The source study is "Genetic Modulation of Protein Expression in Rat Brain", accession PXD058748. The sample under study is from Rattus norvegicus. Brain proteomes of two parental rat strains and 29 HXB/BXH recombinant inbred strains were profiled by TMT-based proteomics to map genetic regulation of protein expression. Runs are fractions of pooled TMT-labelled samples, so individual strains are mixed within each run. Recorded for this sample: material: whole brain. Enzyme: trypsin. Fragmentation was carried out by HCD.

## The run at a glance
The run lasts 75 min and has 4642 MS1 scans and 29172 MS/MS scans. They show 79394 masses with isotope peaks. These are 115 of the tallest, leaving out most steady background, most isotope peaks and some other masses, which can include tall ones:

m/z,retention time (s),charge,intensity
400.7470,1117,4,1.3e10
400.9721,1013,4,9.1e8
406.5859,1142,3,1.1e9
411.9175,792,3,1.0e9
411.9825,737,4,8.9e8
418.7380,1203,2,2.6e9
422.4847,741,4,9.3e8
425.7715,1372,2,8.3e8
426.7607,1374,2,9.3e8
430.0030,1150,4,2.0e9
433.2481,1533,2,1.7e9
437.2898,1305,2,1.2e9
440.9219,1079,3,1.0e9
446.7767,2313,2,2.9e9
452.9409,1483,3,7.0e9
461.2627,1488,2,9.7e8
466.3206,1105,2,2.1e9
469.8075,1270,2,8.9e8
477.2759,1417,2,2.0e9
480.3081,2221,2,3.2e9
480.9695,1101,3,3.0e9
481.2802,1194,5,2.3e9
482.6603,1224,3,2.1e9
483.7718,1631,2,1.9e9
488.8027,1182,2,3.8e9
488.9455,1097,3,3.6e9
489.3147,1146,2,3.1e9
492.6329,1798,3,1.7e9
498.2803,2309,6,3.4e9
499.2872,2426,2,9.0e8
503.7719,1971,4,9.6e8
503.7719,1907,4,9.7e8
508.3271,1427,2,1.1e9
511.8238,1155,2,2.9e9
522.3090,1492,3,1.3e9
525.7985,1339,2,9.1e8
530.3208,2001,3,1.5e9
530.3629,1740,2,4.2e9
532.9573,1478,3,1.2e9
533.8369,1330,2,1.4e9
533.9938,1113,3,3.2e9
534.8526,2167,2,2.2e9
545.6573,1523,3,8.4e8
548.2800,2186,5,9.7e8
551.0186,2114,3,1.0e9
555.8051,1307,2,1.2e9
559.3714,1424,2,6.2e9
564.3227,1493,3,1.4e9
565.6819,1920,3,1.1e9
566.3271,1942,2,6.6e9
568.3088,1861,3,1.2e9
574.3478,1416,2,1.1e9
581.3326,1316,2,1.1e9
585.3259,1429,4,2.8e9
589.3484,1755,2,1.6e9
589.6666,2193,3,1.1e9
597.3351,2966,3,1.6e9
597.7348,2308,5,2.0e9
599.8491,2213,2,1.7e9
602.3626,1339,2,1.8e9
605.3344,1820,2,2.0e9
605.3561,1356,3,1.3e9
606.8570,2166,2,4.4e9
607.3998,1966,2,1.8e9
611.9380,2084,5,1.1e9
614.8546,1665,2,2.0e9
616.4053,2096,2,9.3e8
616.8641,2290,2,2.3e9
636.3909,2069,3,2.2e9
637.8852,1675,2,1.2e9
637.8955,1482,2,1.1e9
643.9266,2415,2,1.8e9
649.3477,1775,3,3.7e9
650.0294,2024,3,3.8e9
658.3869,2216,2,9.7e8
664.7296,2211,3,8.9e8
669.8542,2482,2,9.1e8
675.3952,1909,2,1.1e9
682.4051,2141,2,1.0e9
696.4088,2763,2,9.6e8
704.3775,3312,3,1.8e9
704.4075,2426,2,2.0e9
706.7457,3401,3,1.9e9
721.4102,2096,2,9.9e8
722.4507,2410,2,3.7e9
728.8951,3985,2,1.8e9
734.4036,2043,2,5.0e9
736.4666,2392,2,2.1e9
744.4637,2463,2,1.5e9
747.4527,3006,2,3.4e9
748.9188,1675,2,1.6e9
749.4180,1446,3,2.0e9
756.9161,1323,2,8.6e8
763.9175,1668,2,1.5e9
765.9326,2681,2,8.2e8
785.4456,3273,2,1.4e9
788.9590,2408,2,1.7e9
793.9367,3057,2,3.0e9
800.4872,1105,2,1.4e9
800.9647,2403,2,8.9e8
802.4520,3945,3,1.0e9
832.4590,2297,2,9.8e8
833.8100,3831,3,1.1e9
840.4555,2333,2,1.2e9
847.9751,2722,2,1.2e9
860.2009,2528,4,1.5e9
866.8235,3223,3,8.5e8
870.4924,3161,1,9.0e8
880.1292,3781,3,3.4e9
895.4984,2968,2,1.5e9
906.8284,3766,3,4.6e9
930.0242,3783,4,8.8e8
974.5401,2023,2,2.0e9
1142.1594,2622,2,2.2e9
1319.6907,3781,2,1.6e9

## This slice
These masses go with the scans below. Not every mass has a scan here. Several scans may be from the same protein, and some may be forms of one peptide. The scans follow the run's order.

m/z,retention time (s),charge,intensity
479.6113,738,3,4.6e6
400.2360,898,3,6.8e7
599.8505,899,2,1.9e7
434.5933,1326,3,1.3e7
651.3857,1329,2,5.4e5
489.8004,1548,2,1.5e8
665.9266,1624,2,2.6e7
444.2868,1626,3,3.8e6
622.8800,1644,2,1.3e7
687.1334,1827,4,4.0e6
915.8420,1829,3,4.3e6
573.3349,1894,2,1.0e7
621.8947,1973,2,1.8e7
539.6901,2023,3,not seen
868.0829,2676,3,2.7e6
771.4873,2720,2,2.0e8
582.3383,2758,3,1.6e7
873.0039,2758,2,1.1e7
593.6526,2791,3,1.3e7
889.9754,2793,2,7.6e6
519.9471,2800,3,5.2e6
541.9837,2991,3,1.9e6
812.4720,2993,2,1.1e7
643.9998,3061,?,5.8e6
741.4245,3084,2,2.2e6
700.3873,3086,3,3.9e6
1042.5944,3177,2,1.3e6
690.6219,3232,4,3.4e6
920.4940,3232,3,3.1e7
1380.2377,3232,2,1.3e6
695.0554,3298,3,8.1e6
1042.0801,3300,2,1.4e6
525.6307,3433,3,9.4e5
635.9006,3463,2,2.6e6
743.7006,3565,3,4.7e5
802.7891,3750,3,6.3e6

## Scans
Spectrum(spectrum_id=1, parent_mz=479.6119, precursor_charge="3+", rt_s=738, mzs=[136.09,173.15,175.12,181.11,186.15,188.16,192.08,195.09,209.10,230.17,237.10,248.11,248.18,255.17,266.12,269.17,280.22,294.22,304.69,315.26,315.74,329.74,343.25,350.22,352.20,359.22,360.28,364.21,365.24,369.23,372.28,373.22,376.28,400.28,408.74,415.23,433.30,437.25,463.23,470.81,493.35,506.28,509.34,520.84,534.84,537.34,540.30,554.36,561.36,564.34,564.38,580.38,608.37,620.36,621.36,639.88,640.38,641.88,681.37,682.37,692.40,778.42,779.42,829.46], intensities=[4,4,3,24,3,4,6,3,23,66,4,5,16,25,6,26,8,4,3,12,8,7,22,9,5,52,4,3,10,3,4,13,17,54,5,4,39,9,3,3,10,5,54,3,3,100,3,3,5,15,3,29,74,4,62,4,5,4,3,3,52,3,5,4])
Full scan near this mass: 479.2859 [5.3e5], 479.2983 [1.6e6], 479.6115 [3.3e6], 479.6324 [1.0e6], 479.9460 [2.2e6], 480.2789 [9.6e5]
Fragment assignments: y1 +K[TMT6plex] (376.28), y2 +G (433.30), y3 +M (564.34), y4 +G (621.36), y5 +A (692.40), y6 +H (829.46), y6++ (415.23), b1 +[TMT6plex]-L (343.25), b2 +G (400.28), b3 +H (537.34), b3++ (269.17), b4 +A (608.37), b4++ (304.69), b5++ +H (373.22), b6++ +A (408.74), b7++ +G (437.25), b5-H2O++ (364.21), a1 (315.26), a2 (372.28), a3 (509.34), a4 (580.38), internal HA-CO (181.11), internal GH (195.09), internal HA (209.10), internal GHA (266.12), whole tag (230.17)
Match: [TMT6plex]-LGHAHAGMGK[TMT6plex]
Confidence: 0.99
Not ruled out: none in contention
Protein: Synapsin-3 (Syn3, O70441)

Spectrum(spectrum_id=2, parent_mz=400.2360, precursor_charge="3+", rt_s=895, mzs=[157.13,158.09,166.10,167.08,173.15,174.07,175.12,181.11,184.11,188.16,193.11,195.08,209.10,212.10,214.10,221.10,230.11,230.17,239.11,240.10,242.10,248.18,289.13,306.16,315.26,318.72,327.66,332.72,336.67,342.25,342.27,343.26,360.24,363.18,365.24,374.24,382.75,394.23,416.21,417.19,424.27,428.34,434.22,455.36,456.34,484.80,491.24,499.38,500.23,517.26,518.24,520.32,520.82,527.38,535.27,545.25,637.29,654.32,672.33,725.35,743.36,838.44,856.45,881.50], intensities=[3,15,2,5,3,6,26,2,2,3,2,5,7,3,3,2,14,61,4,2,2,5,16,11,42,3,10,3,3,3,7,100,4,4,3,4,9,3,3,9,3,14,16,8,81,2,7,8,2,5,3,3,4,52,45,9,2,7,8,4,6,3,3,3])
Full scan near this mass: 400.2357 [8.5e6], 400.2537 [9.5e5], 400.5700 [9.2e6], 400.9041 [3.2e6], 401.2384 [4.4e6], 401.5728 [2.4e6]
Fragment assignments: y1 +R (175.12), y2 +M (306.16), y3 +Q (434.22), y4 +T (535.27), y5 +H (672.33), y5++ (336.67), y6 +A (743.36), y7 +I (856.45), b1 +[TMT6plex]-I (343.26), b2 +I (456.34), b3 +A (527.38), b4++ +H (332.72), y1-NH3 (158.09), y2-NH3 (289.13), y3-H2O (416.21), y3-NH3 (417.19), y4-H2O (517.26), y4-NH3 (518.24), y5-H2O (654.32), y5-H2O++ (327.66), y6-H2O (725.35), y6-H2O++ (363.18), y7-H2O (838.44), b5-H2O++ (374.24), a1 (315.26), a2 (428.34), a3 (499.38), prec-H2O+++ (394.23), internal AH-CO (181.11), internal AH (209.10), internal TQ-H2O (212.10), internal HT-H2O (221.10), internal TQ (230.11), internal HT (239.11), whole tag (230.17)
Match: [TMT6plex]-IIAHTQMR
Confidence: 0.99
Not ruled out: none in contention
Protein: Large ribosomal subunit protein uL3 (Rpl3, P21531)

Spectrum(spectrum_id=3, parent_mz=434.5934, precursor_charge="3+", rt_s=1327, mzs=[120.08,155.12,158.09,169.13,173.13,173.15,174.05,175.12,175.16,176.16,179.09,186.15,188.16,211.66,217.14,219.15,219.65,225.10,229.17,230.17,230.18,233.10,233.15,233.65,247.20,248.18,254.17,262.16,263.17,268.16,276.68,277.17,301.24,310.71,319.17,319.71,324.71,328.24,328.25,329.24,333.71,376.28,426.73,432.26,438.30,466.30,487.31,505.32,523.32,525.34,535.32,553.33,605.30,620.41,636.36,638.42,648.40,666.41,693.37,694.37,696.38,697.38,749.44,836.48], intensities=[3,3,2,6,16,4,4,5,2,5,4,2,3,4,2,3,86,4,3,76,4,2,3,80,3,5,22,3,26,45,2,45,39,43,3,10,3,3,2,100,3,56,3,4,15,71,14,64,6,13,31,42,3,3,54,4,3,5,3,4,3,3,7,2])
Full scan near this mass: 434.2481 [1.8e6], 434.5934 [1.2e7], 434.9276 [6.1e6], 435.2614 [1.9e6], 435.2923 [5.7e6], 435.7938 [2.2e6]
Fragment assignments: y1 +K[TMT6plex] (376.28), y2 +E (505.32), y3 +M (636.36), y4 +L (749.44), y5 +S (836.48), b1 +[TMT6plex]-V (329.24), b2 +H (466.30), b2++ (233.65), b3 +S (553.33), b3++ (277.17), b4 +L (666.41), b4++ (333.71), y2-H2O (487.31), b3-H2O (535.32), b3-H2O++ (268.16), b4-H2O (648.40), b4-H2O++ (324.71), a1 (301.24), a2 (438.30), a3 (525.34), a4 (638.42), internal HS (225.10), whole tag (230.17)
Match: [TMT6plex]-VHSLMEK[TMT6plex]
Confidence: 0.99
Not ruled out: none in contention
Protein: Regulator of G-protein signaling 8 (Rgs8, P49804)

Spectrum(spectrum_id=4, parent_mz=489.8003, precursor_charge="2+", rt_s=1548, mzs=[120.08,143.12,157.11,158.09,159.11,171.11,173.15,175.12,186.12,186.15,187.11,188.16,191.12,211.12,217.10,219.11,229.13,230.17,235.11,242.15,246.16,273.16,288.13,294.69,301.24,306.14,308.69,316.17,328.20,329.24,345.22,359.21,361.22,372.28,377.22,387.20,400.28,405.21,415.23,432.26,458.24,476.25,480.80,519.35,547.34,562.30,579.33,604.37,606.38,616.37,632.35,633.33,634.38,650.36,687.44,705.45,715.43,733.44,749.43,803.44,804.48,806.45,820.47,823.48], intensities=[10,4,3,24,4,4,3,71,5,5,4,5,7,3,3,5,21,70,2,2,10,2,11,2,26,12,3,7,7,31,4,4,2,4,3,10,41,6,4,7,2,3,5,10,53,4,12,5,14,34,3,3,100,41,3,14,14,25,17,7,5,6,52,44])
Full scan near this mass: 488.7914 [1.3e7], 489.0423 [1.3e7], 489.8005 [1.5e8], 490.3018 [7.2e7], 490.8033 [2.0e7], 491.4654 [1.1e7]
Fragment assignments: y1 +R (175.12), y2 +A (246.16), y3 +V (345.22), y4 +S (432.26), y5 +F (579.33), y6 +A (650.36), b1 +[TMT6plex]-V (329.24), b2 +A (400.28), b3 +F (547.34), b4 +S (634.38), b5 +V (733.44), b6 +A (804.48), y1-H2O (157.11), y1-NH3 (158.09), y2-NH3 (229.13), y3-NH3 (328.20), y4-NH3 (415.23), y5-NH3 (562.30), y6-H2O (632.35), y6-NH3 (633.33), b4-H2O (616.37), b5-H2O (715.43), a1 (301.24), a2 (372.28), a3 (519.35), a4 (606.38), a5 (705.45), prec-H2O++ (480.80), internal VA-CO (143.12), internal SV-CO (159.11), internal VA (171.11), internal SV (187.11), internal AF-CO (191.12), internal FS-H2O (217.10), internal AF (219.11), internal FS (235.11), internal AFS-H2O (288.13), internal AFS (306.14), internal AFSV (405.21), immonium F (120.08), whole tag (230.17)
Match: [TMT6plex]-VAFSVAR
Confidence: 0.99
Not ruled out: none in contention
Protein: Large ribosomal subunit protein uL3 (Rpl3, P21531)

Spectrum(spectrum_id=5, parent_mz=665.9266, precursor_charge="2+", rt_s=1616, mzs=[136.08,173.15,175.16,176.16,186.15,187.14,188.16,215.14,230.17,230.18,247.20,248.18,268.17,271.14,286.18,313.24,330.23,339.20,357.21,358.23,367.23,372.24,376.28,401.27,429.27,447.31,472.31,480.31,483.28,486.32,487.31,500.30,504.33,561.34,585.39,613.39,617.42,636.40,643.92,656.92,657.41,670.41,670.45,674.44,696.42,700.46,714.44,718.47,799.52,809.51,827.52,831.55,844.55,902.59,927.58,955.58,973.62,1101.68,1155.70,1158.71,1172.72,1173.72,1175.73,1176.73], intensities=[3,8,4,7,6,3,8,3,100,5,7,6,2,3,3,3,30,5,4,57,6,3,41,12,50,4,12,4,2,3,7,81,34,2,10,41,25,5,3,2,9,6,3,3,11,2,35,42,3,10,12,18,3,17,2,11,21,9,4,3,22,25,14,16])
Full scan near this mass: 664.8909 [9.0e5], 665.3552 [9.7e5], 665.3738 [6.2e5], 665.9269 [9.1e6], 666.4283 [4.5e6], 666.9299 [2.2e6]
Fragment assignments: y1 +K[TMT6plex] (376.28), y2 +Q (504.33), y3 +L (617.42), y4 +T (718.47), y5 +I (831.55), y6 +A (902.59), y7 +A (973.62), b1 +[TMT6plex]-Q (358.23), b2 +A (429.27), b3 +A (500.30), b4 +I (613.39), b5 +T (714.44), b6 +L (827.52), b7 +Q (955.58), y2-H2O (486.32), y4-H2O (700.46), b3-NH3 (483.28), b5-H2O (696.42), b6-H2O (809.51), a1 (330.23), a2 (401.27), a3 (472.31), a4 (585.39), a6 (799.52), a7 (927.58), prec-H2O++ (656.92), prec-NH3++ (657.41), internal IT-CO (187.14), internal IT (215.14), internal AIT-H2O (268.17), internal AIT (286.18), internal AAIT (357.21), whole tag (230.17)
Match: [TMT6plex]-QAAITLQK[TMT6plex]
Confidence: 0.99
Not ruled out: none in contention
Protein: SID1 transmembrane family member 1 (Sidt1, Q6Q3F5)

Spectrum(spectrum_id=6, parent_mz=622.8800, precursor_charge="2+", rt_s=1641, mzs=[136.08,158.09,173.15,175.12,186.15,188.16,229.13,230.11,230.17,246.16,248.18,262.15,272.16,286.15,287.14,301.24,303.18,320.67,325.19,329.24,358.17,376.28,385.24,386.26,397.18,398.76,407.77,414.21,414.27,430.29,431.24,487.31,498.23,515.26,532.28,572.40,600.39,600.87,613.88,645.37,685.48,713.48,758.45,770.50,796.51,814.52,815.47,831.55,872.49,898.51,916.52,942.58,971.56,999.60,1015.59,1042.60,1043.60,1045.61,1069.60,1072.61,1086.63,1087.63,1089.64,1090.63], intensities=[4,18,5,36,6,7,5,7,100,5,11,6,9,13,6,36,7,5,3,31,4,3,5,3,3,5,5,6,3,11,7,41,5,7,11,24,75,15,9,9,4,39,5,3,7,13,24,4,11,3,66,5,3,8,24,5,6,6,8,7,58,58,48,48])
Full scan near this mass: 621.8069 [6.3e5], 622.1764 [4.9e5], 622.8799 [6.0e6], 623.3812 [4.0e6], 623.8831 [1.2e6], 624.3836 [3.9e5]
Fragment assignments: y1 +R (175.12), y2 +A (246.16), y3 +G (303.18), y4 +Q (431.24), y5 +T (532.28), y6 +I (645.37), y7 +I (758.45), y8 +G (815.47), y9 +T (916.52), b1 +[TMT6plex]-V (329.24), b2 +T (430.29), b3 +G (487.31), b4 +I (600.39), b5 +I (713.48), b6 +T (814.52), b7 +Q (942.58), b8 +G (999.60), y1-NH3 (158.09), y2-NH3 (229.13), y3-NH3 (286.15), y4-NH3 (414.21), y5-NH3 (515.26), y9-H2O (898.51), b6-H2O (796.51), a1 (301.24), a4 (572.40), a5 (685.48), prec-H2O++ (613.88), internal TQ (230.11), internal TGI (272.16), internal TQG (287.14), internal TQGA (358.17), internal TGII (385.24), whole tag (230.17)
Match: [TMT6plex]-VTGIITQGAR
Confidence: 0.99
Not ruled out: none in contention
Protein: Lactadherin (Mfge8, P70490)

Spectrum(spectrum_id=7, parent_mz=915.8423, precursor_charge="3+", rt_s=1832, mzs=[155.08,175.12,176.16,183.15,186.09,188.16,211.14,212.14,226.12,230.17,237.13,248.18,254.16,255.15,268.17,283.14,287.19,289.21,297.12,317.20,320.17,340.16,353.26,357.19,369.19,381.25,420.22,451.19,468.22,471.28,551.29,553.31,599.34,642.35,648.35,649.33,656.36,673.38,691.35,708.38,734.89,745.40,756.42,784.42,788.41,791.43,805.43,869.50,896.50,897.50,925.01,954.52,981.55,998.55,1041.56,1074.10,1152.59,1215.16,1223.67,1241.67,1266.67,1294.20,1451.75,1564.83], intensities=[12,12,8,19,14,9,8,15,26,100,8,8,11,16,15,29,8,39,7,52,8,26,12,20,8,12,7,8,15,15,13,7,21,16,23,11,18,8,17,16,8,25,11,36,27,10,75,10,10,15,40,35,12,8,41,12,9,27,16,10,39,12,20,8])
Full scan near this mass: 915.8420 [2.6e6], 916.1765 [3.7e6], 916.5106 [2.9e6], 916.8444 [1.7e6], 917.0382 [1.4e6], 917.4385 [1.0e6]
Fragment assignments: y1 +R (175.12), y7 (708.38), y8 +P (805.43), y12++ (642.35), y14++ +GQ (734.89), y15++ +L (791.43), y17++ +PL (896.50), y18++ +G (925.01), y19++ +L (981.55), y21++ +GQ (1074.10), y24++ +PGQ (1215.16), b1 +[TMT6plex]-S (317.20), b3 +PG (471.28), b4 +Q (599.34), b5 +G (656.36), b6 +Q (784.42), b7 +L (897.50), b8 +G (954.52), y2-H2O (254.16), y2-NH3 (255.15), y4-NH3 (369.19), y7-NH3 (691.35), y8-NH3 (788.41), y10-NH3 (1041.56), y12-NH3 (1266.67), y14-NH3 (1451.75), y15-NH3 (1564.83), a1 (289.21), a6 (756.42), a7 (869.50), internal PG (155.08), internal PL-CO (183.15), internal GQ (186.09), internal PL (211.14), internal QP (226.12), internal LGP (268.17), internal PGQ (283.14), internal PGQG (340.16), internal LGPL (381.25), internal PPPQ (420.22), internal PGQGQ (468.22), internal PQPRPP (673.38), whole tag (230.17)
Match: [TMT6plex]-SPGQGQLGPLLGQPQPRPPPQGGPR
Confidence: 0.99
Not ruled out: none in contention
Protein: Synapsin-3 (Syn3, O70441)

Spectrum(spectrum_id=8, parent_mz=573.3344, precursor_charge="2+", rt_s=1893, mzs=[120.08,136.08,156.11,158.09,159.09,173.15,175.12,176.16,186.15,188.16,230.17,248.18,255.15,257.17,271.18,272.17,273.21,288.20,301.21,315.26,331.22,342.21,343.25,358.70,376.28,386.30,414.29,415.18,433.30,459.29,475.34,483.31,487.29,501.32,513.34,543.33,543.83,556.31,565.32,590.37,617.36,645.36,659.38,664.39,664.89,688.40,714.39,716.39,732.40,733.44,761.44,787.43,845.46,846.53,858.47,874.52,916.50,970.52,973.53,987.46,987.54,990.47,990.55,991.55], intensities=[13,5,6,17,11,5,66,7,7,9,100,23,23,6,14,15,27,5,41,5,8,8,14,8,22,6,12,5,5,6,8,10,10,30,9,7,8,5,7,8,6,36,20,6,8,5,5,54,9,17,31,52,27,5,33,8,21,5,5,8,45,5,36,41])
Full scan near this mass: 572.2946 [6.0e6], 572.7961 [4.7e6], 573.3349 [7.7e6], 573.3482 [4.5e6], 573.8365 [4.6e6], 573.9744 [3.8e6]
Fragment assignments: y1 +R (175.12), y2 +L (288.20), y7 (659.38), y8 +W (845.46), b1 +[TMT6plex]-A (301.21), b2 +W (487.29), b4 +SA (645.36), b5 +A (716.39), b6 +A (787.43), b7 +A (858.47), y1-NH3 (158.09), y2-NH3 (271.18), y3-NH3 (342.21), b3-H2O (556.31), a1 (273.21), a2 (459.29), a4 (617.36), a5 (688.40), immonium W (159.09), whole tag (230.17)
Match: [TMT6plex]-AWSAAAALR
Confidence: 0.99
Not ruled out: none in contention
Protein: Adenylyltransferase and sulfurtransferase MOCS3 (Mocs3, A0ABK0L1R3)

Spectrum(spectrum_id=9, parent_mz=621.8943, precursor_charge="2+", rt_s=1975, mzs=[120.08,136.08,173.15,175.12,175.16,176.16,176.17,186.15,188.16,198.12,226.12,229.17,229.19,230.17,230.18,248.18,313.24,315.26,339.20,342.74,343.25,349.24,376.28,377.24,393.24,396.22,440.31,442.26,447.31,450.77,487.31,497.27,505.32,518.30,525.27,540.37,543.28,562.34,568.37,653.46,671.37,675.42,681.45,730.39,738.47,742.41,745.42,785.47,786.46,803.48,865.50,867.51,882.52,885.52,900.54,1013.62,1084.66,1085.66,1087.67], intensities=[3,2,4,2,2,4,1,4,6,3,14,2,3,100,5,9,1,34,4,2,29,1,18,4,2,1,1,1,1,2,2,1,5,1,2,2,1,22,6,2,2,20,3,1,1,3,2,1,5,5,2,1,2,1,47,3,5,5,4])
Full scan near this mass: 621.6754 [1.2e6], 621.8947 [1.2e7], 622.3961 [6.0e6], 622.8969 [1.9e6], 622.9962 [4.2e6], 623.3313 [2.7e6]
Fragment assignments: y1 +K[TMT6plex] (376.28), y2 +E (505.32), y3 +G (562.34), y4 +L (675.42), y5 +Q (803.48), y6 +P (900.54), y6++ (450.77), b1 +[TMT6plex]-L (343.25), b2 +P (440.31), b3 +Q (568.37), b4 +L (681.45), b5 +G (738.47), b6 +E (867.51), y2-H2O (487.31), y5-H2O (785.47), y5-NH3 (786.46), y5-H2O++ (393.24), y6-H2O (882.52), y6-NH3++ (442.26), a1 (315.26), a3 (540.37), a4 (653.46), internal PQ-CO (198.12), internal PQ (226.12), internal PQL (339.20), internal PQLG (396.22), internal PQLGE (525.27), whole tag (230.17)
Match: [TMT6plex]-LPQLGEK[TMT6plex]
Confidence: 0.99
Not ruled out: none in contention
Protein: Cell cycle and apoptosis regulator 2 (Ccar2, F1LM55)

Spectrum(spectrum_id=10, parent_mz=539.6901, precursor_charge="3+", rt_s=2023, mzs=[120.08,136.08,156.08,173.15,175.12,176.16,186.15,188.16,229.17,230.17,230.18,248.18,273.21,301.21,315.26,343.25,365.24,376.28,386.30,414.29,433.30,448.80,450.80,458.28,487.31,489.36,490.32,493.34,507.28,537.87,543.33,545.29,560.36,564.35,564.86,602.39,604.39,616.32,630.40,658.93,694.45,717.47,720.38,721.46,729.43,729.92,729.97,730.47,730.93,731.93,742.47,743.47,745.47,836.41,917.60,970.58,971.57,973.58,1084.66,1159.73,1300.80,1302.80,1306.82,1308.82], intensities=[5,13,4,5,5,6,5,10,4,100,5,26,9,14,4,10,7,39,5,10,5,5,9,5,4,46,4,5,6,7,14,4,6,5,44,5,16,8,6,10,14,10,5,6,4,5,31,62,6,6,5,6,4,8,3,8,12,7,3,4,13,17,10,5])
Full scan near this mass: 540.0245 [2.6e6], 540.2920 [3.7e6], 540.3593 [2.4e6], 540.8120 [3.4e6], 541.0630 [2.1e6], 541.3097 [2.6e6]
Fragment assignments: y1 +K[TMT6plex] (376.28), y2 +L (489.36), y3 +D (604.39), y4 +I (717.47), y5++ +K[TMT6plex] (537.87), y6++ +E (602.39), y7++ +L (658.93), b1 +[TMT6plex]-A (301.21), b2 +L (414.29), b3 +E (543.33), b4++ +K[TMT6plex] (450.80), b6++ +ID (564.86), a1 (273.21), a2 (386.30), whole tag (230.17)
Match: [TMT6plex]-ALEK[TMT6plex]IDLK[TMT6plex]
Confidence: 0.99
Not ruled out: none in contention
Protein: Large ribosomal subunit protein uL3 (Rpl3, P21531)

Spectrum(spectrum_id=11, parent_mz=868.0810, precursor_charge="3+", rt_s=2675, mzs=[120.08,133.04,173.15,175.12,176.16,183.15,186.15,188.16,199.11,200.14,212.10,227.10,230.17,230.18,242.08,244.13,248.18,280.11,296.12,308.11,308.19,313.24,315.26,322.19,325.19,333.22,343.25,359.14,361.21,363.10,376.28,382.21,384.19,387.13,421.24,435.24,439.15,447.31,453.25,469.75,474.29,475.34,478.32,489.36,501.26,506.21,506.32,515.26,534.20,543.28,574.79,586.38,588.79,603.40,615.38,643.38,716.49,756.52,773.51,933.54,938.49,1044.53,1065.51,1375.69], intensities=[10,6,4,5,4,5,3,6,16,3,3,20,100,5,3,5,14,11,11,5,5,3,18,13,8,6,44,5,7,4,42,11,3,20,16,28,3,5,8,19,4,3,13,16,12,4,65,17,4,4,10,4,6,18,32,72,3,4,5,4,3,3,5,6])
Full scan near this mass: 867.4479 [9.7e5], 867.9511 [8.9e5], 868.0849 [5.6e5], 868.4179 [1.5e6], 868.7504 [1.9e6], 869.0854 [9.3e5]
Fragment assignments: y1 +K[TMT6plex] (376.28), y2 +L (489.36), y3 +N (603.40), y4 +L (716.49), y5 +G (773.51), y6 +C[Carbamidomethyl] (933.54), b1 +[TMT6plex]-L (343.25), b2 +Y (506.32), b3 +H (643.38), b3++ (322.19), b5++ +PE (435.24), b6++ +C[Carbamidomethyl] (515.26), b7++ +F (588.79), y3-NH3 (586.38), a1 (315.26), a2 (478.32), a3 (615.38), internal PE-CO (199.11), internal PE (227.10), internal C[Carbamidomethyl]F-CO (280.11), internal C[Carbamidomethyl]F (308.11), internal C[Carbamidomethyl]SD (363.10), internal PEC[Carbamidomethyl] (387.13), internal C[Carbamidomethyl]FM (439.15), internal PEC[Carbamidomethyl]F (534.20), immonium F (120.08), immonium C(cam) (133.04), whole tag (230.17)
Match: [TMT6plex]-LYHPEC[Carbamidomethyl]FMC[Carbamidomethyl]SDC[Carbamidomethyl]GLNLK[TMT6plex]
Confidence: 0.99
Not ruled out: none in contention
Protein: PDZ and LIM domain protein 4 (Pdlim4, P36202)

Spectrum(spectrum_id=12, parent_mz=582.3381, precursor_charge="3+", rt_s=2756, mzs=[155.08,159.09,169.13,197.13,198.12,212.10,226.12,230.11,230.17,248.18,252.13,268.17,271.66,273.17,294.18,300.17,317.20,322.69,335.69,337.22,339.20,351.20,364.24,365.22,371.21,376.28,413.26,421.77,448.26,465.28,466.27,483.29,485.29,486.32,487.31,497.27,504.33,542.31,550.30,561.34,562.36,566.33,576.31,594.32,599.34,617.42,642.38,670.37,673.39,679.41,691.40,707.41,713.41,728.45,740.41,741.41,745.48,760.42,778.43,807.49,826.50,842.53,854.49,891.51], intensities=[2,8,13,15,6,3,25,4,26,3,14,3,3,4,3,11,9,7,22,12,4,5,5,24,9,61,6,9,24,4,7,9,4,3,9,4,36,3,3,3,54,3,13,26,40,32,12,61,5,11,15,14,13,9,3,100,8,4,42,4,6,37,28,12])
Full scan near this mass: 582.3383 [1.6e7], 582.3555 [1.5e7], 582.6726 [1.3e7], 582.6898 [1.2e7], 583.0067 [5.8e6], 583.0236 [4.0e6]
Fragment assignments: y1 +K[TMT6plex] (376.28), y2 +W (562.36), y3 +E (691.40), y4 +S (778.43), y5 +L (891.51), b1 +[TMT6plex]-S (317.20), b3 +PA (485.29), b4 +G (542.31), b5 +G (599.34), b6 +A (670.37), b7 +A (741.41), b8 +L (854.49), y2-NH3++ (273.17), y3-H2O (673.39), y4-H2O (760.42), a6 (642.38), a7 (713.41), a8 (826.50), internal PAG (226.12), immonium W (159.09), whole tag (230.17)
Match: [TMT6plex]-SPAGGAALLSEWK[TMT6plex]
Confidence: 0.99
Not ruled out: none in contention
Protein: Sphingomyelin phosphodiesterase 3 (Smpd3, O35049)

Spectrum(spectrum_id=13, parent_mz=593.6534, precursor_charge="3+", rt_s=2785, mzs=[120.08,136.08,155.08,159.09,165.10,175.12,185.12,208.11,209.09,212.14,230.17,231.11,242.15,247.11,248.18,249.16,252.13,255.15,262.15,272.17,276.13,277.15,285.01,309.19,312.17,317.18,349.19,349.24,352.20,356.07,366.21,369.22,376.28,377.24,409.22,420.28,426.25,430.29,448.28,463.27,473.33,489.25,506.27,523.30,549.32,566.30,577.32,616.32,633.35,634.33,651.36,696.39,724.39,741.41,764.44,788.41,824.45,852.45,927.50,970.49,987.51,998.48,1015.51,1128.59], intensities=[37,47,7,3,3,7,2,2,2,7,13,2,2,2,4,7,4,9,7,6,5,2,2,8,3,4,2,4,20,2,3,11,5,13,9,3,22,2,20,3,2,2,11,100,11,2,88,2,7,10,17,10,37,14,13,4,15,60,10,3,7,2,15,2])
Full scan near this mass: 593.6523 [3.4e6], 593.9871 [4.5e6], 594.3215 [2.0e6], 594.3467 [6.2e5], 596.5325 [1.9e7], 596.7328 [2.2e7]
Fragment assignments: y1 +R (175.12), y2 +P (272.17), y3 +P (369.22), y3++ (185.12), y4 +G (426.25), y5 +P (523.30), y5++ (262.15), y6 +Q (651.36), y7 +L (764.44), y8 +Y (927.50), b1 +[TMT6plex]-F (377.24), b2 +A (448.28), b3 +E (577.32), b4 +F (724.39), b5 +Q (852.45), b6 +Y (1015.51), b7 +L (1128.59), y2-NH3 (255.15), y3-NH3 (352.20), y4-NH3 (409.22), y5-NH3 (506.27), y6-NH3 (634.33), b6-NH3 (998.48), a1 (349.24), a2 (420.28), a3 (549.32), a4 (696.39), a5 (824.45), a6 (987.51), internal PG (155.08), internal LQ (242.15), internal YL-CO (249.16), internal PGP (252.13), internal FQ (276.13), internal YL (277.15), internal PGPP (349.19), immonium F (120.08), immonium Y (136.08), whole tag (230.17)
Match: [TMT6plex]-FAEFQYLQPGPPR
Confidence: 0.99
Not ruled out: none in contention
Protein: Cell cycle and apoptosis regulator 2 (Ccar2, F1LM55)

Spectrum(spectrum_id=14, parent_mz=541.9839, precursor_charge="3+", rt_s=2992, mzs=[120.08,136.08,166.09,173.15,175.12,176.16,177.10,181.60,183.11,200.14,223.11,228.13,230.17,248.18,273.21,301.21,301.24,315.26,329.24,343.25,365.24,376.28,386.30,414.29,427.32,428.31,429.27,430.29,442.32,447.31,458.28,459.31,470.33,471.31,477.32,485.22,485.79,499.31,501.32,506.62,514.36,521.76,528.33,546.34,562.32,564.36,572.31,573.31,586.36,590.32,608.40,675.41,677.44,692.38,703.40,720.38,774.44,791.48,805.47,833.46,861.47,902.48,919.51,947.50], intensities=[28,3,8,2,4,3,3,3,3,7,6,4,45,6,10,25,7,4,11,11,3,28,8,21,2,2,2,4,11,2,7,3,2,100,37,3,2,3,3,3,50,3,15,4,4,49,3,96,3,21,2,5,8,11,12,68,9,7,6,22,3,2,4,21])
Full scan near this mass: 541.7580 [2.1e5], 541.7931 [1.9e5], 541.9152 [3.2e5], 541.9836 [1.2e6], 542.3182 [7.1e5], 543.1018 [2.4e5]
Fragment assignments: y1 +K[TMT6plex] (376.28), y2 +T (477.32), y3 +S (564.36), y4 +L (677.44), y5 +N (791.48), b1 +[TMT6plex]-V (329.24), b2 +E (458.28), b3 +D (573.31), b4 +F (720.38), b5 +L (833.46), b6 +N (947.50), y2-H2O (459.31), y3-H2O (546.34), a1 (301.24), a2 (430.29), a4 (692.38), a5 (805.47), a6 (919.51), internal LN-CO (200.14), internal LN (228.13), immonium F (120.08), whole tag (230.17)
Match: [TMT6plex]-VEDFLNLSTK[TMT6plex]
Confidence: 0.99
Not ruled out: none in contention
Protein: EEF1A lysine methyltransferase 2 (Eef1akmt2, A0A8I5ZLB6)

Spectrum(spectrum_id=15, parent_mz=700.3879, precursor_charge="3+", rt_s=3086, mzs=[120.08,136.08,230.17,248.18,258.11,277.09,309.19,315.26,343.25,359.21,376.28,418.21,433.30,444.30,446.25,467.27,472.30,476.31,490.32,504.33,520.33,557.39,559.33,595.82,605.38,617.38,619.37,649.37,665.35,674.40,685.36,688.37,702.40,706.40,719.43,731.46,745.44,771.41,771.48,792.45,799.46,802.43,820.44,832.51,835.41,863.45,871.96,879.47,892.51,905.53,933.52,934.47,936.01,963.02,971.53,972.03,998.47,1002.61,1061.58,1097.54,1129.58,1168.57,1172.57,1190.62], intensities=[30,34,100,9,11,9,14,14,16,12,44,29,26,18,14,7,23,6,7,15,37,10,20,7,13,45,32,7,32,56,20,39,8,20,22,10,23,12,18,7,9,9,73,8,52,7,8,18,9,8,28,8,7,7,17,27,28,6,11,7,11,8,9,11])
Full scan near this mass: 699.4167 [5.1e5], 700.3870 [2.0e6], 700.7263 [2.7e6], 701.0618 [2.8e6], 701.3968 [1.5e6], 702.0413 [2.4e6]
Fragment assignments: y1 +K[TMT6plex] (376.28), y2 +Q (504.33), y3 +T (605.38), y4 +N (719.43), y5 +L (832.51), y7 +AV (1002.61), y10++ +M[Oxidation]YV (706.40), b2 +[TMT6plex]-TD (446.25), b3 +L (559.33), b4 +E (688.37), b5 +M[Oxidation] (835.41), b6 +Y (998.47), b7 +V (1097.54), b8 +A (1168.57), y4-NH3 (702.40), b5-CH4SO (771.41), b6-CH4SO (934.47), immonium Y (136.08), whole tag (230.17)
Match: [TMT6plex]-TDLEM[Oxidation]YVAVLNTQK[TMT6plex]
Confidence: 0.99
Not ruled out: none in contention
Protein: Rab GTPase-binding effector protein 1 (Rabep1, O35550)

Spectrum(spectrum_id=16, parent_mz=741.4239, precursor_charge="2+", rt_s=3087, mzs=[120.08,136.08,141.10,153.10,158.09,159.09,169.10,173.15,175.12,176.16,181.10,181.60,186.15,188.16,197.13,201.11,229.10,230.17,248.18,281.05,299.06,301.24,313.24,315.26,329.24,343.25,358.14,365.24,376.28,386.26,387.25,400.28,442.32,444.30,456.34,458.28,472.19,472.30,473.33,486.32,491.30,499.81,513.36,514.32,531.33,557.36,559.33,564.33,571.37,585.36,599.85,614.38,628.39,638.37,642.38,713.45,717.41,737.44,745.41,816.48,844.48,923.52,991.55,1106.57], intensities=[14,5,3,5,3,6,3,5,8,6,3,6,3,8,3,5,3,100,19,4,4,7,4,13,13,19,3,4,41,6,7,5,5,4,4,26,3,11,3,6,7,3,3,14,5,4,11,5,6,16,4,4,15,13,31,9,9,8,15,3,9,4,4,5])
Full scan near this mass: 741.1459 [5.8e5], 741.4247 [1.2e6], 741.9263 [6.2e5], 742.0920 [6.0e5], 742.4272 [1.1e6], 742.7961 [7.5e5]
Fragment assignments: y1 +K[TMT6plex] (376.28), y2 +D (491.30), y3 +F (638.37), y4 +V (737.44), y5 +W (923.52), b1 +[TMT6plex]-L (343.25), b2 +D (458.28), b3 +T (559.33), b4 +W (745.41), b5 +V (844.48), b6 +F (991.55), b7 +D (1106.57), a1 (315.26), a3 (531.33), a4 (717.41), a5 (816.48), immonium F (120.08), immonium W (159.09), whole tag (230.17)
Match: [TMT6plex]-LDTWVFDK[TMT6plex]
Confidence: 0.99
Not ruled out: none in contention
Protein: GPI ethanolamine phosphate transferase 1 (Pign, A6JST6)

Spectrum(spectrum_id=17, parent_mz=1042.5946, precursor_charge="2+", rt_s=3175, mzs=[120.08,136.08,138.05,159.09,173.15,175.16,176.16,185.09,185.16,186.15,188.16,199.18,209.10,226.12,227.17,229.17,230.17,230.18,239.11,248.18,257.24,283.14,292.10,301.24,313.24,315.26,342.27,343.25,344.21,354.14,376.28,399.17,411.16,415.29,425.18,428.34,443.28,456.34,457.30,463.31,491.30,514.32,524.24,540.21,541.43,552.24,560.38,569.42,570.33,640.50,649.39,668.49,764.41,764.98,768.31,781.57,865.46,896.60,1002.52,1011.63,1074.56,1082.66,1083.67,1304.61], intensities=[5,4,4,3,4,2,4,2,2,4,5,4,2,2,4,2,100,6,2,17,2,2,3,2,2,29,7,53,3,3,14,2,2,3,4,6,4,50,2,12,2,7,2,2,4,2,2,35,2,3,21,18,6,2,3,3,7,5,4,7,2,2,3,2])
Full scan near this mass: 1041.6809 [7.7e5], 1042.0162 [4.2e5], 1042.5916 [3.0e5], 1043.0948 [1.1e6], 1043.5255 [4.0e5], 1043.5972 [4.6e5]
Fragment assignments: y1 +K[TMT6plex] (376.28), y2 +S (463.31), y3 +W (649.39), y4 +D (764.41), y5 +T (865.46), y6 +H (1002.52), b1 +[TMT6plex]-I (343.25), b2 +L (456.34), b3 +L (569.42), b4 +V (668.49), b5 +I (781.57), b6 +D (896.60), b7 +D (1011.63), b8 +A (1082.66), a1 (315.26), a2 (428.34), a3 (541.43), a4 (640.50), internal LL-CO (199.18), internal AH (209.10), internal LL (227.17), internal HT (239.11), internal HTD (354.14), internal DAHT (425.18), immonium W (159.09), whole tag (230.17), b8 isotope (1083.67)
Match: [TMT6plex]-ILLVIDDAHTDWSK[TMT6plex]
Confidence: 0.99
Not ruled out: none in contention
Protein: Synapsin-3 (Syn3, O70441)

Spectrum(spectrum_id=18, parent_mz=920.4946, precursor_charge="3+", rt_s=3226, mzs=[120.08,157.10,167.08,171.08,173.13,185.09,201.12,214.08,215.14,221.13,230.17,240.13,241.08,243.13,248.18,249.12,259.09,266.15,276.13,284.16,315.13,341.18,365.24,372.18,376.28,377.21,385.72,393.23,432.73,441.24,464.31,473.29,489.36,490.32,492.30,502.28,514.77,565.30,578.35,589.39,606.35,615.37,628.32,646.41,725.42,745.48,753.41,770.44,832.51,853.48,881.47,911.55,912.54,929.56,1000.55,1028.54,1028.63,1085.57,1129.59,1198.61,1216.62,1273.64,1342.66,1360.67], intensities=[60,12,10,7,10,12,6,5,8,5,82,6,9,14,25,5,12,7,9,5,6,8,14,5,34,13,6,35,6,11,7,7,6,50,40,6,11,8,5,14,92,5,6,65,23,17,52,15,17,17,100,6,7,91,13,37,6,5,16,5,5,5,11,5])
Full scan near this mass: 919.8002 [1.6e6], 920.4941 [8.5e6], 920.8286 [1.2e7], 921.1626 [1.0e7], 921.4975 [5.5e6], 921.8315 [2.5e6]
Fragment assignments: y1 +K[TMT6plex] (376.28), y2 +N (490.32), y3 +V (589.39), y4 +G (646.41), y5 +V (745.48), y6 +S (832.51), y7 +P (929.56), y8 +V (1028.63), b1 +[TMT6plex]-Y (393.23), b2 +V (492.30), b3 +N (606.35), b4 +F (753.41), b5 +Q (881.47), b6 +F (1028.54), b7 +T (1129.59), b8 +S (1216.62), b9 +G (1273.64), b10 +S (1360.67), y2-NH3 (473.29), y7-H2O (911.55), y7-NH3 (912.54), b8-H2O (1198.61), b10-H2O (1342.66), a1 (365.24), a2 (464.31), a3 (578.35), a4 (725.42), a5 (853.48), a6 (1000.55), internal VG (157.10), internal PS-H2O (167.08), internal SL-CO (173.13), internal PS (185.09), internal SL (201.12), internal LE-CO (215.14), internal FT-CO (221.13), internal EE-H2O (241.08), internal LE (243.13), internal FT (249.12), internal EE (259.09), internal VPS-H2O (266.15), internal FQ (276.13), internal VPS (284.16), internal PSVG (341.18), internal LEE (372.18), immonium F (120.08), whole tag (230.17)
Match: [TMT6plex]-YVNFQFTSGSLEEVPSVGVNK[TMT6plex]
Confidence: 0.99
Not ruled out: none in contention
Protein: Biliverdin reductase A (Blvra, P46844)

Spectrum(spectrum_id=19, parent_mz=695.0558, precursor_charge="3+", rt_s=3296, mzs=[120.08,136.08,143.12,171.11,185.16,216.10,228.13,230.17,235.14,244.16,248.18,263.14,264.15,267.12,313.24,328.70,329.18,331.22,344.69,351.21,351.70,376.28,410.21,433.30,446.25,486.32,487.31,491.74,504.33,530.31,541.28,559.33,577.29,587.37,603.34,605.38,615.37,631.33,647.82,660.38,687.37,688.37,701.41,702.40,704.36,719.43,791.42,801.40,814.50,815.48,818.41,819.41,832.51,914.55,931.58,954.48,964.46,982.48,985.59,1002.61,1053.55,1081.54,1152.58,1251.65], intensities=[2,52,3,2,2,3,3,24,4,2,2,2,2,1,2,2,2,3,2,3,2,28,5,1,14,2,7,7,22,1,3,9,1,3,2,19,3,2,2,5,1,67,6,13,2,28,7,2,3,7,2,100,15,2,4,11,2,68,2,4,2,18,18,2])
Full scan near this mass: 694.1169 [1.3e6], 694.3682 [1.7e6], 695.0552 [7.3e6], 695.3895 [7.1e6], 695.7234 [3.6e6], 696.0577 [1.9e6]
Against scan 15, the neutral mass is about 16.00 Da lighter. Shared peaks include scan 15's b3, b4, y1, y2, y3, y4, y5 and y7. Moved by the same mass: scan 15's b5 to 819.41, b6 to 982.48, b7 to 1081.54, b8 to 1152.58.
Fragment assignments: y1 +K[TMT6plex] (376.28), y2 +Q (504.33), y3 +T (605.38), y4 +N (719.43), y5 +L (832.51), y6 +V (931.58), y7 +A (1002.61), b1 +[TMT6plex]-T (331.22), b2 +D (446.25), b3 +L (559.33), b4 +E (688.37), b5 +M (819.41), b6 +Y (982.48), b7 +V (1081.54), b8 +A (1152.58), b9 +V (1251.65), y2-H2O (486.32), y2-NH3 (487.31), y2-NH3++ (244.16), y3-H2O (587.37), y4-H2O (701.41), y4-NH3 (702.40), y4-H2O++ (351.21), y4-NH3++ (351.70), y5-H2O (814.50), y5-NH3 (815.48), y6-NH3 (914.55), y7-NH3 (985.59), b5-H2O (801.40), b6-H2O (964.46), a4 (660.38), a5 (791.42), a6 (954.48), a7 (1053.55), internal VA-CO (143.12), internal VA (171.11), internal NT (216.10), internal LN (228.13), internal YV-CO (235.14), internal YV (263.14), internal LNT (329.18), immonium Y (136.08), whole tag (230.17)
Match: [TMT6plex]-TDLEMYVAVLNTQK[TMT6plex]
Confidence: 0.99
Not ruled out: none in contention
Protein: Rab GTPase-binding effector protein 1 (Rabep1, O35550)

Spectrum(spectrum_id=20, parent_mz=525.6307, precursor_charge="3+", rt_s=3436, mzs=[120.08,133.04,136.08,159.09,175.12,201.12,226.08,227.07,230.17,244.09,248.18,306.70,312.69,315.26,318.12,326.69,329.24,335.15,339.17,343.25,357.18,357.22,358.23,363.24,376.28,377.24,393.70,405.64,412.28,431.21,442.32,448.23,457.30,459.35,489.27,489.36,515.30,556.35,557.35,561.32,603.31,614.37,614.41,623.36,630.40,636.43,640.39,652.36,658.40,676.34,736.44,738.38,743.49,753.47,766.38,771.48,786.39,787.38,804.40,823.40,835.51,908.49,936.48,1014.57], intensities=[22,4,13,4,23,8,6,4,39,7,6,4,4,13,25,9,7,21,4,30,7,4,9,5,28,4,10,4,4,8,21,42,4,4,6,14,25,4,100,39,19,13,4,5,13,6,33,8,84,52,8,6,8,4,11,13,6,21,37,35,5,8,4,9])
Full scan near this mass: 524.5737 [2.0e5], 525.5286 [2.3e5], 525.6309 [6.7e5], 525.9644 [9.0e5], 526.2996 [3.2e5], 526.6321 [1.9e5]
Fragment assignments: y1 +R (175.12), y2 +C[Carbamidomethyl] (335.15), y3 +I (448.23), y4 +I (561.32), y5 +D (676.34), y6 +Q (804.40), b1 +[TMT6plex]-I (343.25), b2 +V (442.32), b3 +D (557.35), b4 +T (658.40), b5 +L (771.48), b7 +QD (1014.57), y2-NH3 (318.12), y3-NH3 (431.21), y6-H2O (786.39), y6-NH3 (787.38), y6-H2O++ (393.70), b4-H2O (640.39), b5-H2O (753.47), a1 (315.26), a4 (630.40), a5 (743.49), internal QD (244.09), internal LQD (357.18), immonium C(cam) (133.04), whole tag (230.17)
Match: [TMT6plex]-IVDTLQDIIC[Carbamidomethyl]R
Confidence: 0.99
Not ruled out: none in contention
Protein: Sec1 family domain containing 2 (Scfd2, Q5U2R9)

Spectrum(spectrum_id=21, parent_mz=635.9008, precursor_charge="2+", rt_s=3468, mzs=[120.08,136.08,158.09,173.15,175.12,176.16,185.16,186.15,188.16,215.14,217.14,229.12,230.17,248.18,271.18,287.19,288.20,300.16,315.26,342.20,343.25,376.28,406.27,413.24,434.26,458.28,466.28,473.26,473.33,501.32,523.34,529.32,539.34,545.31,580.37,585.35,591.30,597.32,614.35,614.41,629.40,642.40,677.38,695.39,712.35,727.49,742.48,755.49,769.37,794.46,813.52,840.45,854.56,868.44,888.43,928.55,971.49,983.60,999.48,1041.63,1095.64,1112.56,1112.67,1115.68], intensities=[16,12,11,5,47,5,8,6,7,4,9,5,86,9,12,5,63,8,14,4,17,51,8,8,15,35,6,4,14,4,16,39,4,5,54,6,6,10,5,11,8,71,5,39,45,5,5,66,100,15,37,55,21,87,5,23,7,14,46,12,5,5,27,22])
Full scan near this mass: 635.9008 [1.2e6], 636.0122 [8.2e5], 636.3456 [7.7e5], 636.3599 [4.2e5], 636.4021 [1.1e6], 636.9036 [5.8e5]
Fragment assignments: y1 +R (175.12), y2 +L (288.20), y5 +LVE (629.40), y6 +I (742.48), y7 +A (813.52), y8 +D (928.55), b1 +[TMT6plex]-L (343.25), b2 +D (458.28), b3 +A (529.32), b4 +I (642.40), b5 +L (755.49), b6 +V (854.56), b7 +E (983.60), y1-NH3 (158.09), y2-NH3 (271.18), a1 (315.26), a3 (501.32), a4 (614.41), a5 (727.49), internal DAI (300.16), internal LVE (342.20), internal DAIL (413.24), whole tag (230.17)
Match: [TMT6plex]-LDAILVELR
Confidence: 0.99
Not ruled out: none in contention
Protein: Hexosyltransferase (B3galt6, D3ZQC1)

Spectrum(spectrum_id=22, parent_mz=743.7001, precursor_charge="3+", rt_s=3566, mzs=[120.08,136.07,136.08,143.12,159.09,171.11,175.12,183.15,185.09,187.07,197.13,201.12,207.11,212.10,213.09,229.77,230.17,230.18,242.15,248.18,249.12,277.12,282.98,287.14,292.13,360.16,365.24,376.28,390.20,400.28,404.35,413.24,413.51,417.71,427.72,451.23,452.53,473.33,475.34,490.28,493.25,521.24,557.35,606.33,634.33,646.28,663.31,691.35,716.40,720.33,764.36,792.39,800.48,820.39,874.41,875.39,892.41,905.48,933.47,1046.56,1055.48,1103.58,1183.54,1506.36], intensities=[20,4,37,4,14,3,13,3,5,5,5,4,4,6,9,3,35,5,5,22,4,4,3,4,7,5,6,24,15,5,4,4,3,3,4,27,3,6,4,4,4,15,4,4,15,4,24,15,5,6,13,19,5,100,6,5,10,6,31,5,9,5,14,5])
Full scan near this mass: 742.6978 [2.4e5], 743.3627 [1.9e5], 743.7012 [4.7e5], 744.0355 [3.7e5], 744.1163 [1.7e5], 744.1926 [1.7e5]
Fragment assignments: y1 +R (175.12), y3 +FE (451.23), y5 +PD (663.31), y6 +T (764.36), y7 +Q (892.41), y8 +Y (1055.48), y10 +GA (1183.54), b1 +[TMT6plex]-C[Carbamidomethyl] (390.20), b2 +M (521.24), b3 +L (634.33), b4 +G (691.35), b5 +E (820.39), b6 +I (933.47), b7 +L (1046.56), b8 +G (1103.58), y2-NH3 (287.14), y5-NH3 (646.28), y7-H2O (874.41), y7-NH3 (875.39), a2 (493.25), a3 (606.33), a5 (792.39), a6 (905.48), internal LG-CO (143.12), internal LG (171.11), internal PD-CO (185.09), internal GE (187.07), internal PD (213.09), internal LGA (242.15), internal FE-CO (249.12), internal FE (277.12), internal YQ (292.13), internal PDF (360.16), internal LGEI (413.24), immonium F (120.08), immonium Y (136.08), whole tag (230.17)
Match: [TMT6plex]-C[Carbamidomethyl]MLGEILGAYQTPDFER
Confidence: 0.99
Not ruled out: none in contention
Protein: Myosin phosphatase Rho interacting protein (Mprip, A0A0G2JUR5)

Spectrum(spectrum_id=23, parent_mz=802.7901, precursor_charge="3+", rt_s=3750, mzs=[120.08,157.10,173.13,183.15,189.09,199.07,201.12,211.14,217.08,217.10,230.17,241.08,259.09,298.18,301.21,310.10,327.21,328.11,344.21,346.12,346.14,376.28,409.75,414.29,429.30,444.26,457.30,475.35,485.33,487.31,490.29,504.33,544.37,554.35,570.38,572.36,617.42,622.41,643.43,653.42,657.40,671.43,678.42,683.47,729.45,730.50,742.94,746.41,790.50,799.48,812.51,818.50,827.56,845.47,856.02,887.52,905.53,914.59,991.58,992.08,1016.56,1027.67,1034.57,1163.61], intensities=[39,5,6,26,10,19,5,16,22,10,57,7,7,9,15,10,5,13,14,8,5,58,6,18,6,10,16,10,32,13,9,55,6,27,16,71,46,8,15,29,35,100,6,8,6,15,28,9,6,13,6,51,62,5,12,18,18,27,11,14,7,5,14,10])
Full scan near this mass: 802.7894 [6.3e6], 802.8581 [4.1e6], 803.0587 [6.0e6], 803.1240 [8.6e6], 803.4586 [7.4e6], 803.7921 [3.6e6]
Fragment assignments: y1 +K[TMT6plex] (376.28), y2 +Q (504.33), y3 +L (617.42), y4 +L (730.50), y5 +P (827.56), y6 +S (914.59), y7 +L (1027.67), b1 +[TMT6plex]-A (301.21), b2 +L (414.29), b3 +A (485.33), b4 +S (572.36), b5 +V (671.43), b6 +F (818.50), b7 +S (905.53), b8 +E (1034.57), b9 +E (1163.61), y2-NH3 (487.31), b4-H2O (554.35), b5-H2O (653.42), b7-H2O (887.52), b8-H2O (1016.56), a4 (544.37), a5 (643.43), a6 (790.50), internal LS-CO (173.13), internal PL-CO (183.15), internal SE-CO (189.09), internal SE-H2O (199.07), internal LS (201.12), internal PL (211.14), internal SE (217.08), internal EE-H2O (241.08), internal EE (259.09), internal LSP (298.18), internal SEE-H2O (328.11), internal SEE (346.12), immonium F (120.08), whole tag (230.17)
Match: [TMT6plex]-ALASVFSEESELSPLLQK[TMT6plex]
Confidence: 0.99
Not ruled out: none in contention
Protein: Sec1 family domain containing 2 (Scfd2, Q5U2R9)

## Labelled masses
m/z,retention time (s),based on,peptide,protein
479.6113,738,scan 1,[TMT6plex]-LGHAHAGMGK[TMT6plex],Syn3
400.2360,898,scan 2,[TMT6plex]-IIAHTQMR,Rpl3
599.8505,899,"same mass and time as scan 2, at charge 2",[TMT6plex]-IIAHTQMR,Rpl3
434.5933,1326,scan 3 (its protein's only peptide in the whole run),[TMT6plex]-VHSLMEK[TMT6plex],Rgs8 (rests on one peptide)
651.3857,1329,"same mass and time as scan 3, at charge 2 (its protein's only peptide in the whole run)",[TMT6plex]-VHSLMEK[TMT6plex],Rgs8 (rests on one peptide)
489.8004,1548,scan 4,[TMT6plex]-VAFSVAR,Rpl3
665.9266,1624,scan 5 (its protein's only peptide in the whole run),[TMT6plex]-QAAITLQK[TMT6plex],Sidt1 (rests on one peptide)
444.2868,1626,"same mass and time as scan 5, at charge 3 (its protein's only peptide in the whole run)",[TMT6plex]-QAAITLQK[TMT6plex],Sidt1 (rests on one peptide)
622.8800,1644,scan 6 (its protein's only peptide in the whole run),[TMT6plex]-VTGIITQGAR,Mfge8 (rests on one peptide)
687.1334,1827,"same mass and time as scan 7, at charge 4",[TMT6plex]-SPGQGQLGPLLGQPQPRPPPQGGPR,Syn3
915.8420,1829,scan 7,[TMT6plex]-SPGQGQLGPLLGQPQPRPPPQGGPR,Syn3
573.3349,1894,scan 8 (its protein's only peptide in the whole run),[TMT6plex]-AWSAAAALR,Mocs3 (rests on one peptide)
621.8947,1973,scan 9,[TMT6plex]-LPQLGEK[TMT6plex],Ccar2
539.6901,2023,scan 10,[TMT6plex]-ALEK[TMT6plex]IDLK[TMT6plex],Rpl3
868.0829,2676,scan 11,[TMT6plex]-LYHPEC[Carbamidomethyl]FMC[Carbamidomethyl]SDC[Carbamidomethyl]GLNLK[TMT6plex],Pdlim4
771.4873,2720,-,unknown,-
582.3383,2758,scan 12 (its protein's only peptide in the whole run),[TMT6plex]-SPAGGAALLSEWK[TMT6plex],Smpd3 (rests on one peptide)
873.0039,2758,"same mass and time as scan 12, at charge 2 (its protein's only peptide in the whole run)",[TMT6plex]-SPAGGAALLSEWK[TMT6plex],Smpd3 (rests on one peptide)
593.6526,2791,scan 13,[TMT6plex]-FAEFQYLQPGPPR,Ccar2
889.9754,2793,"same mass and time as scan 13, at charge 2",[TMT6plex]-FAEFQYLQPGPPR,Ccar2
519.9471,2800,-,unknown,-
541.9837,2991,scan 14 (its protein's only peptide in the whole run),[TMT6plex]-VEDFLNLSTK[TMT6plex],Eef1akmt2 (rests on one peptide)
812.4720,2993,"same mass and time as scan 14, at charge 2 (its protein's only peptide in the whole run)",[TMT6plex]-VEDFLNLSTK[TMT6plex],Eef1akmt2 (rests on one peptide)
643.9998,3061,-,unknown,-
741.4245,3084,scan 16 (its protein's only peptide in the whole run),[TMT6plex]-LDTWVFDK[TMT6plex],Pign (rests on one peptide)
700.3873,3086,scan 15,[TMT6plex]-TDLEM[Oxidation]YVAVLNTQK[TMT6plex],Rabep1
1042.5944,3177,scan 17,[TMT6plex]-ILLVIDDAHTDWSK[TMT6plex],Syn3
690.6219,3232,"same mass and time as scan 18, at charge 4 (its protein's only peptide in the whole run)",[TMT6plex]-YVNFQFTSGSLEEVPSVGVNK[TMT6plex],Blvra (rests on one peptide)
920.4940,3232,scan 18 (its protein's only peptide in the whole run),[TMT6plex]-YVNFQFTSGSLEEVPSVGVNK[TMT6plex],Blvra (rests on one peptide)
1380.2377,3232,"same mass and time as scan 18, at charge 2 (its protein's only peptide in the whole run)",[TMT6plex]-YVNFQFTSGSLEEVPSVGVNK[TMT6plex],Blvra (rests on one peptide)
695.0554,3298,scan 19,[TMT6plex]-TDLEMYVAVLNTQK[TMT6plex],Rabep1
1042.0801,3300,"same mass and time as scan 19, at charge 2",[TMT6plex]-TDLEMYVAVLNTQK[TMT6plex],Rabep1
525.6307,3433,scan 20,[TMT6plex]-IVDTLQDIIC[Carbamidomethyl]R,Scfd2
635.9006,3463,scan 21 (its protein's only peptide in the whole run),[TMT6plex]-LDAILVELR,B3galt6 (rests on one peptide)
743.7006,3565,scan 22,[TMT6plex]-C[Carbamidomethyl]MLGEILGAYQTPDFER,Mprip
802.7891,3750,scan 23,[TMT6plex]-ALASVFSEESELSPLLQK[TMT6plex],Scfd2

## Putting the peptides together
- Scans 1, 7 and 17: 3 peptides of Synapsin-3 (Syn3, O70441). These scans cover residues 93-106, 248-257 and 418-442 of its 579 residues.
- Scans 2, 4 and 10: 3 peptides of Large ribosomal subunit protein uL3 (Rpl3, P21531). These scans cover residues 162-169, 262-268 and 359-366 of its 403 residues.
- Scans 9 and 13: 2 peptides of Cell cycle and apoptosis regulator 2 (Ccar2, F1LM55). These scans cover residues 87-93 and 405-417 of its 922 residues.
- Scans 20 and 23: 2 peptides of Sec1 family domain containing 2 (Scfd2, Q5U2R9). These scans cover residues 85-95 and 501-518 of its 684 residues.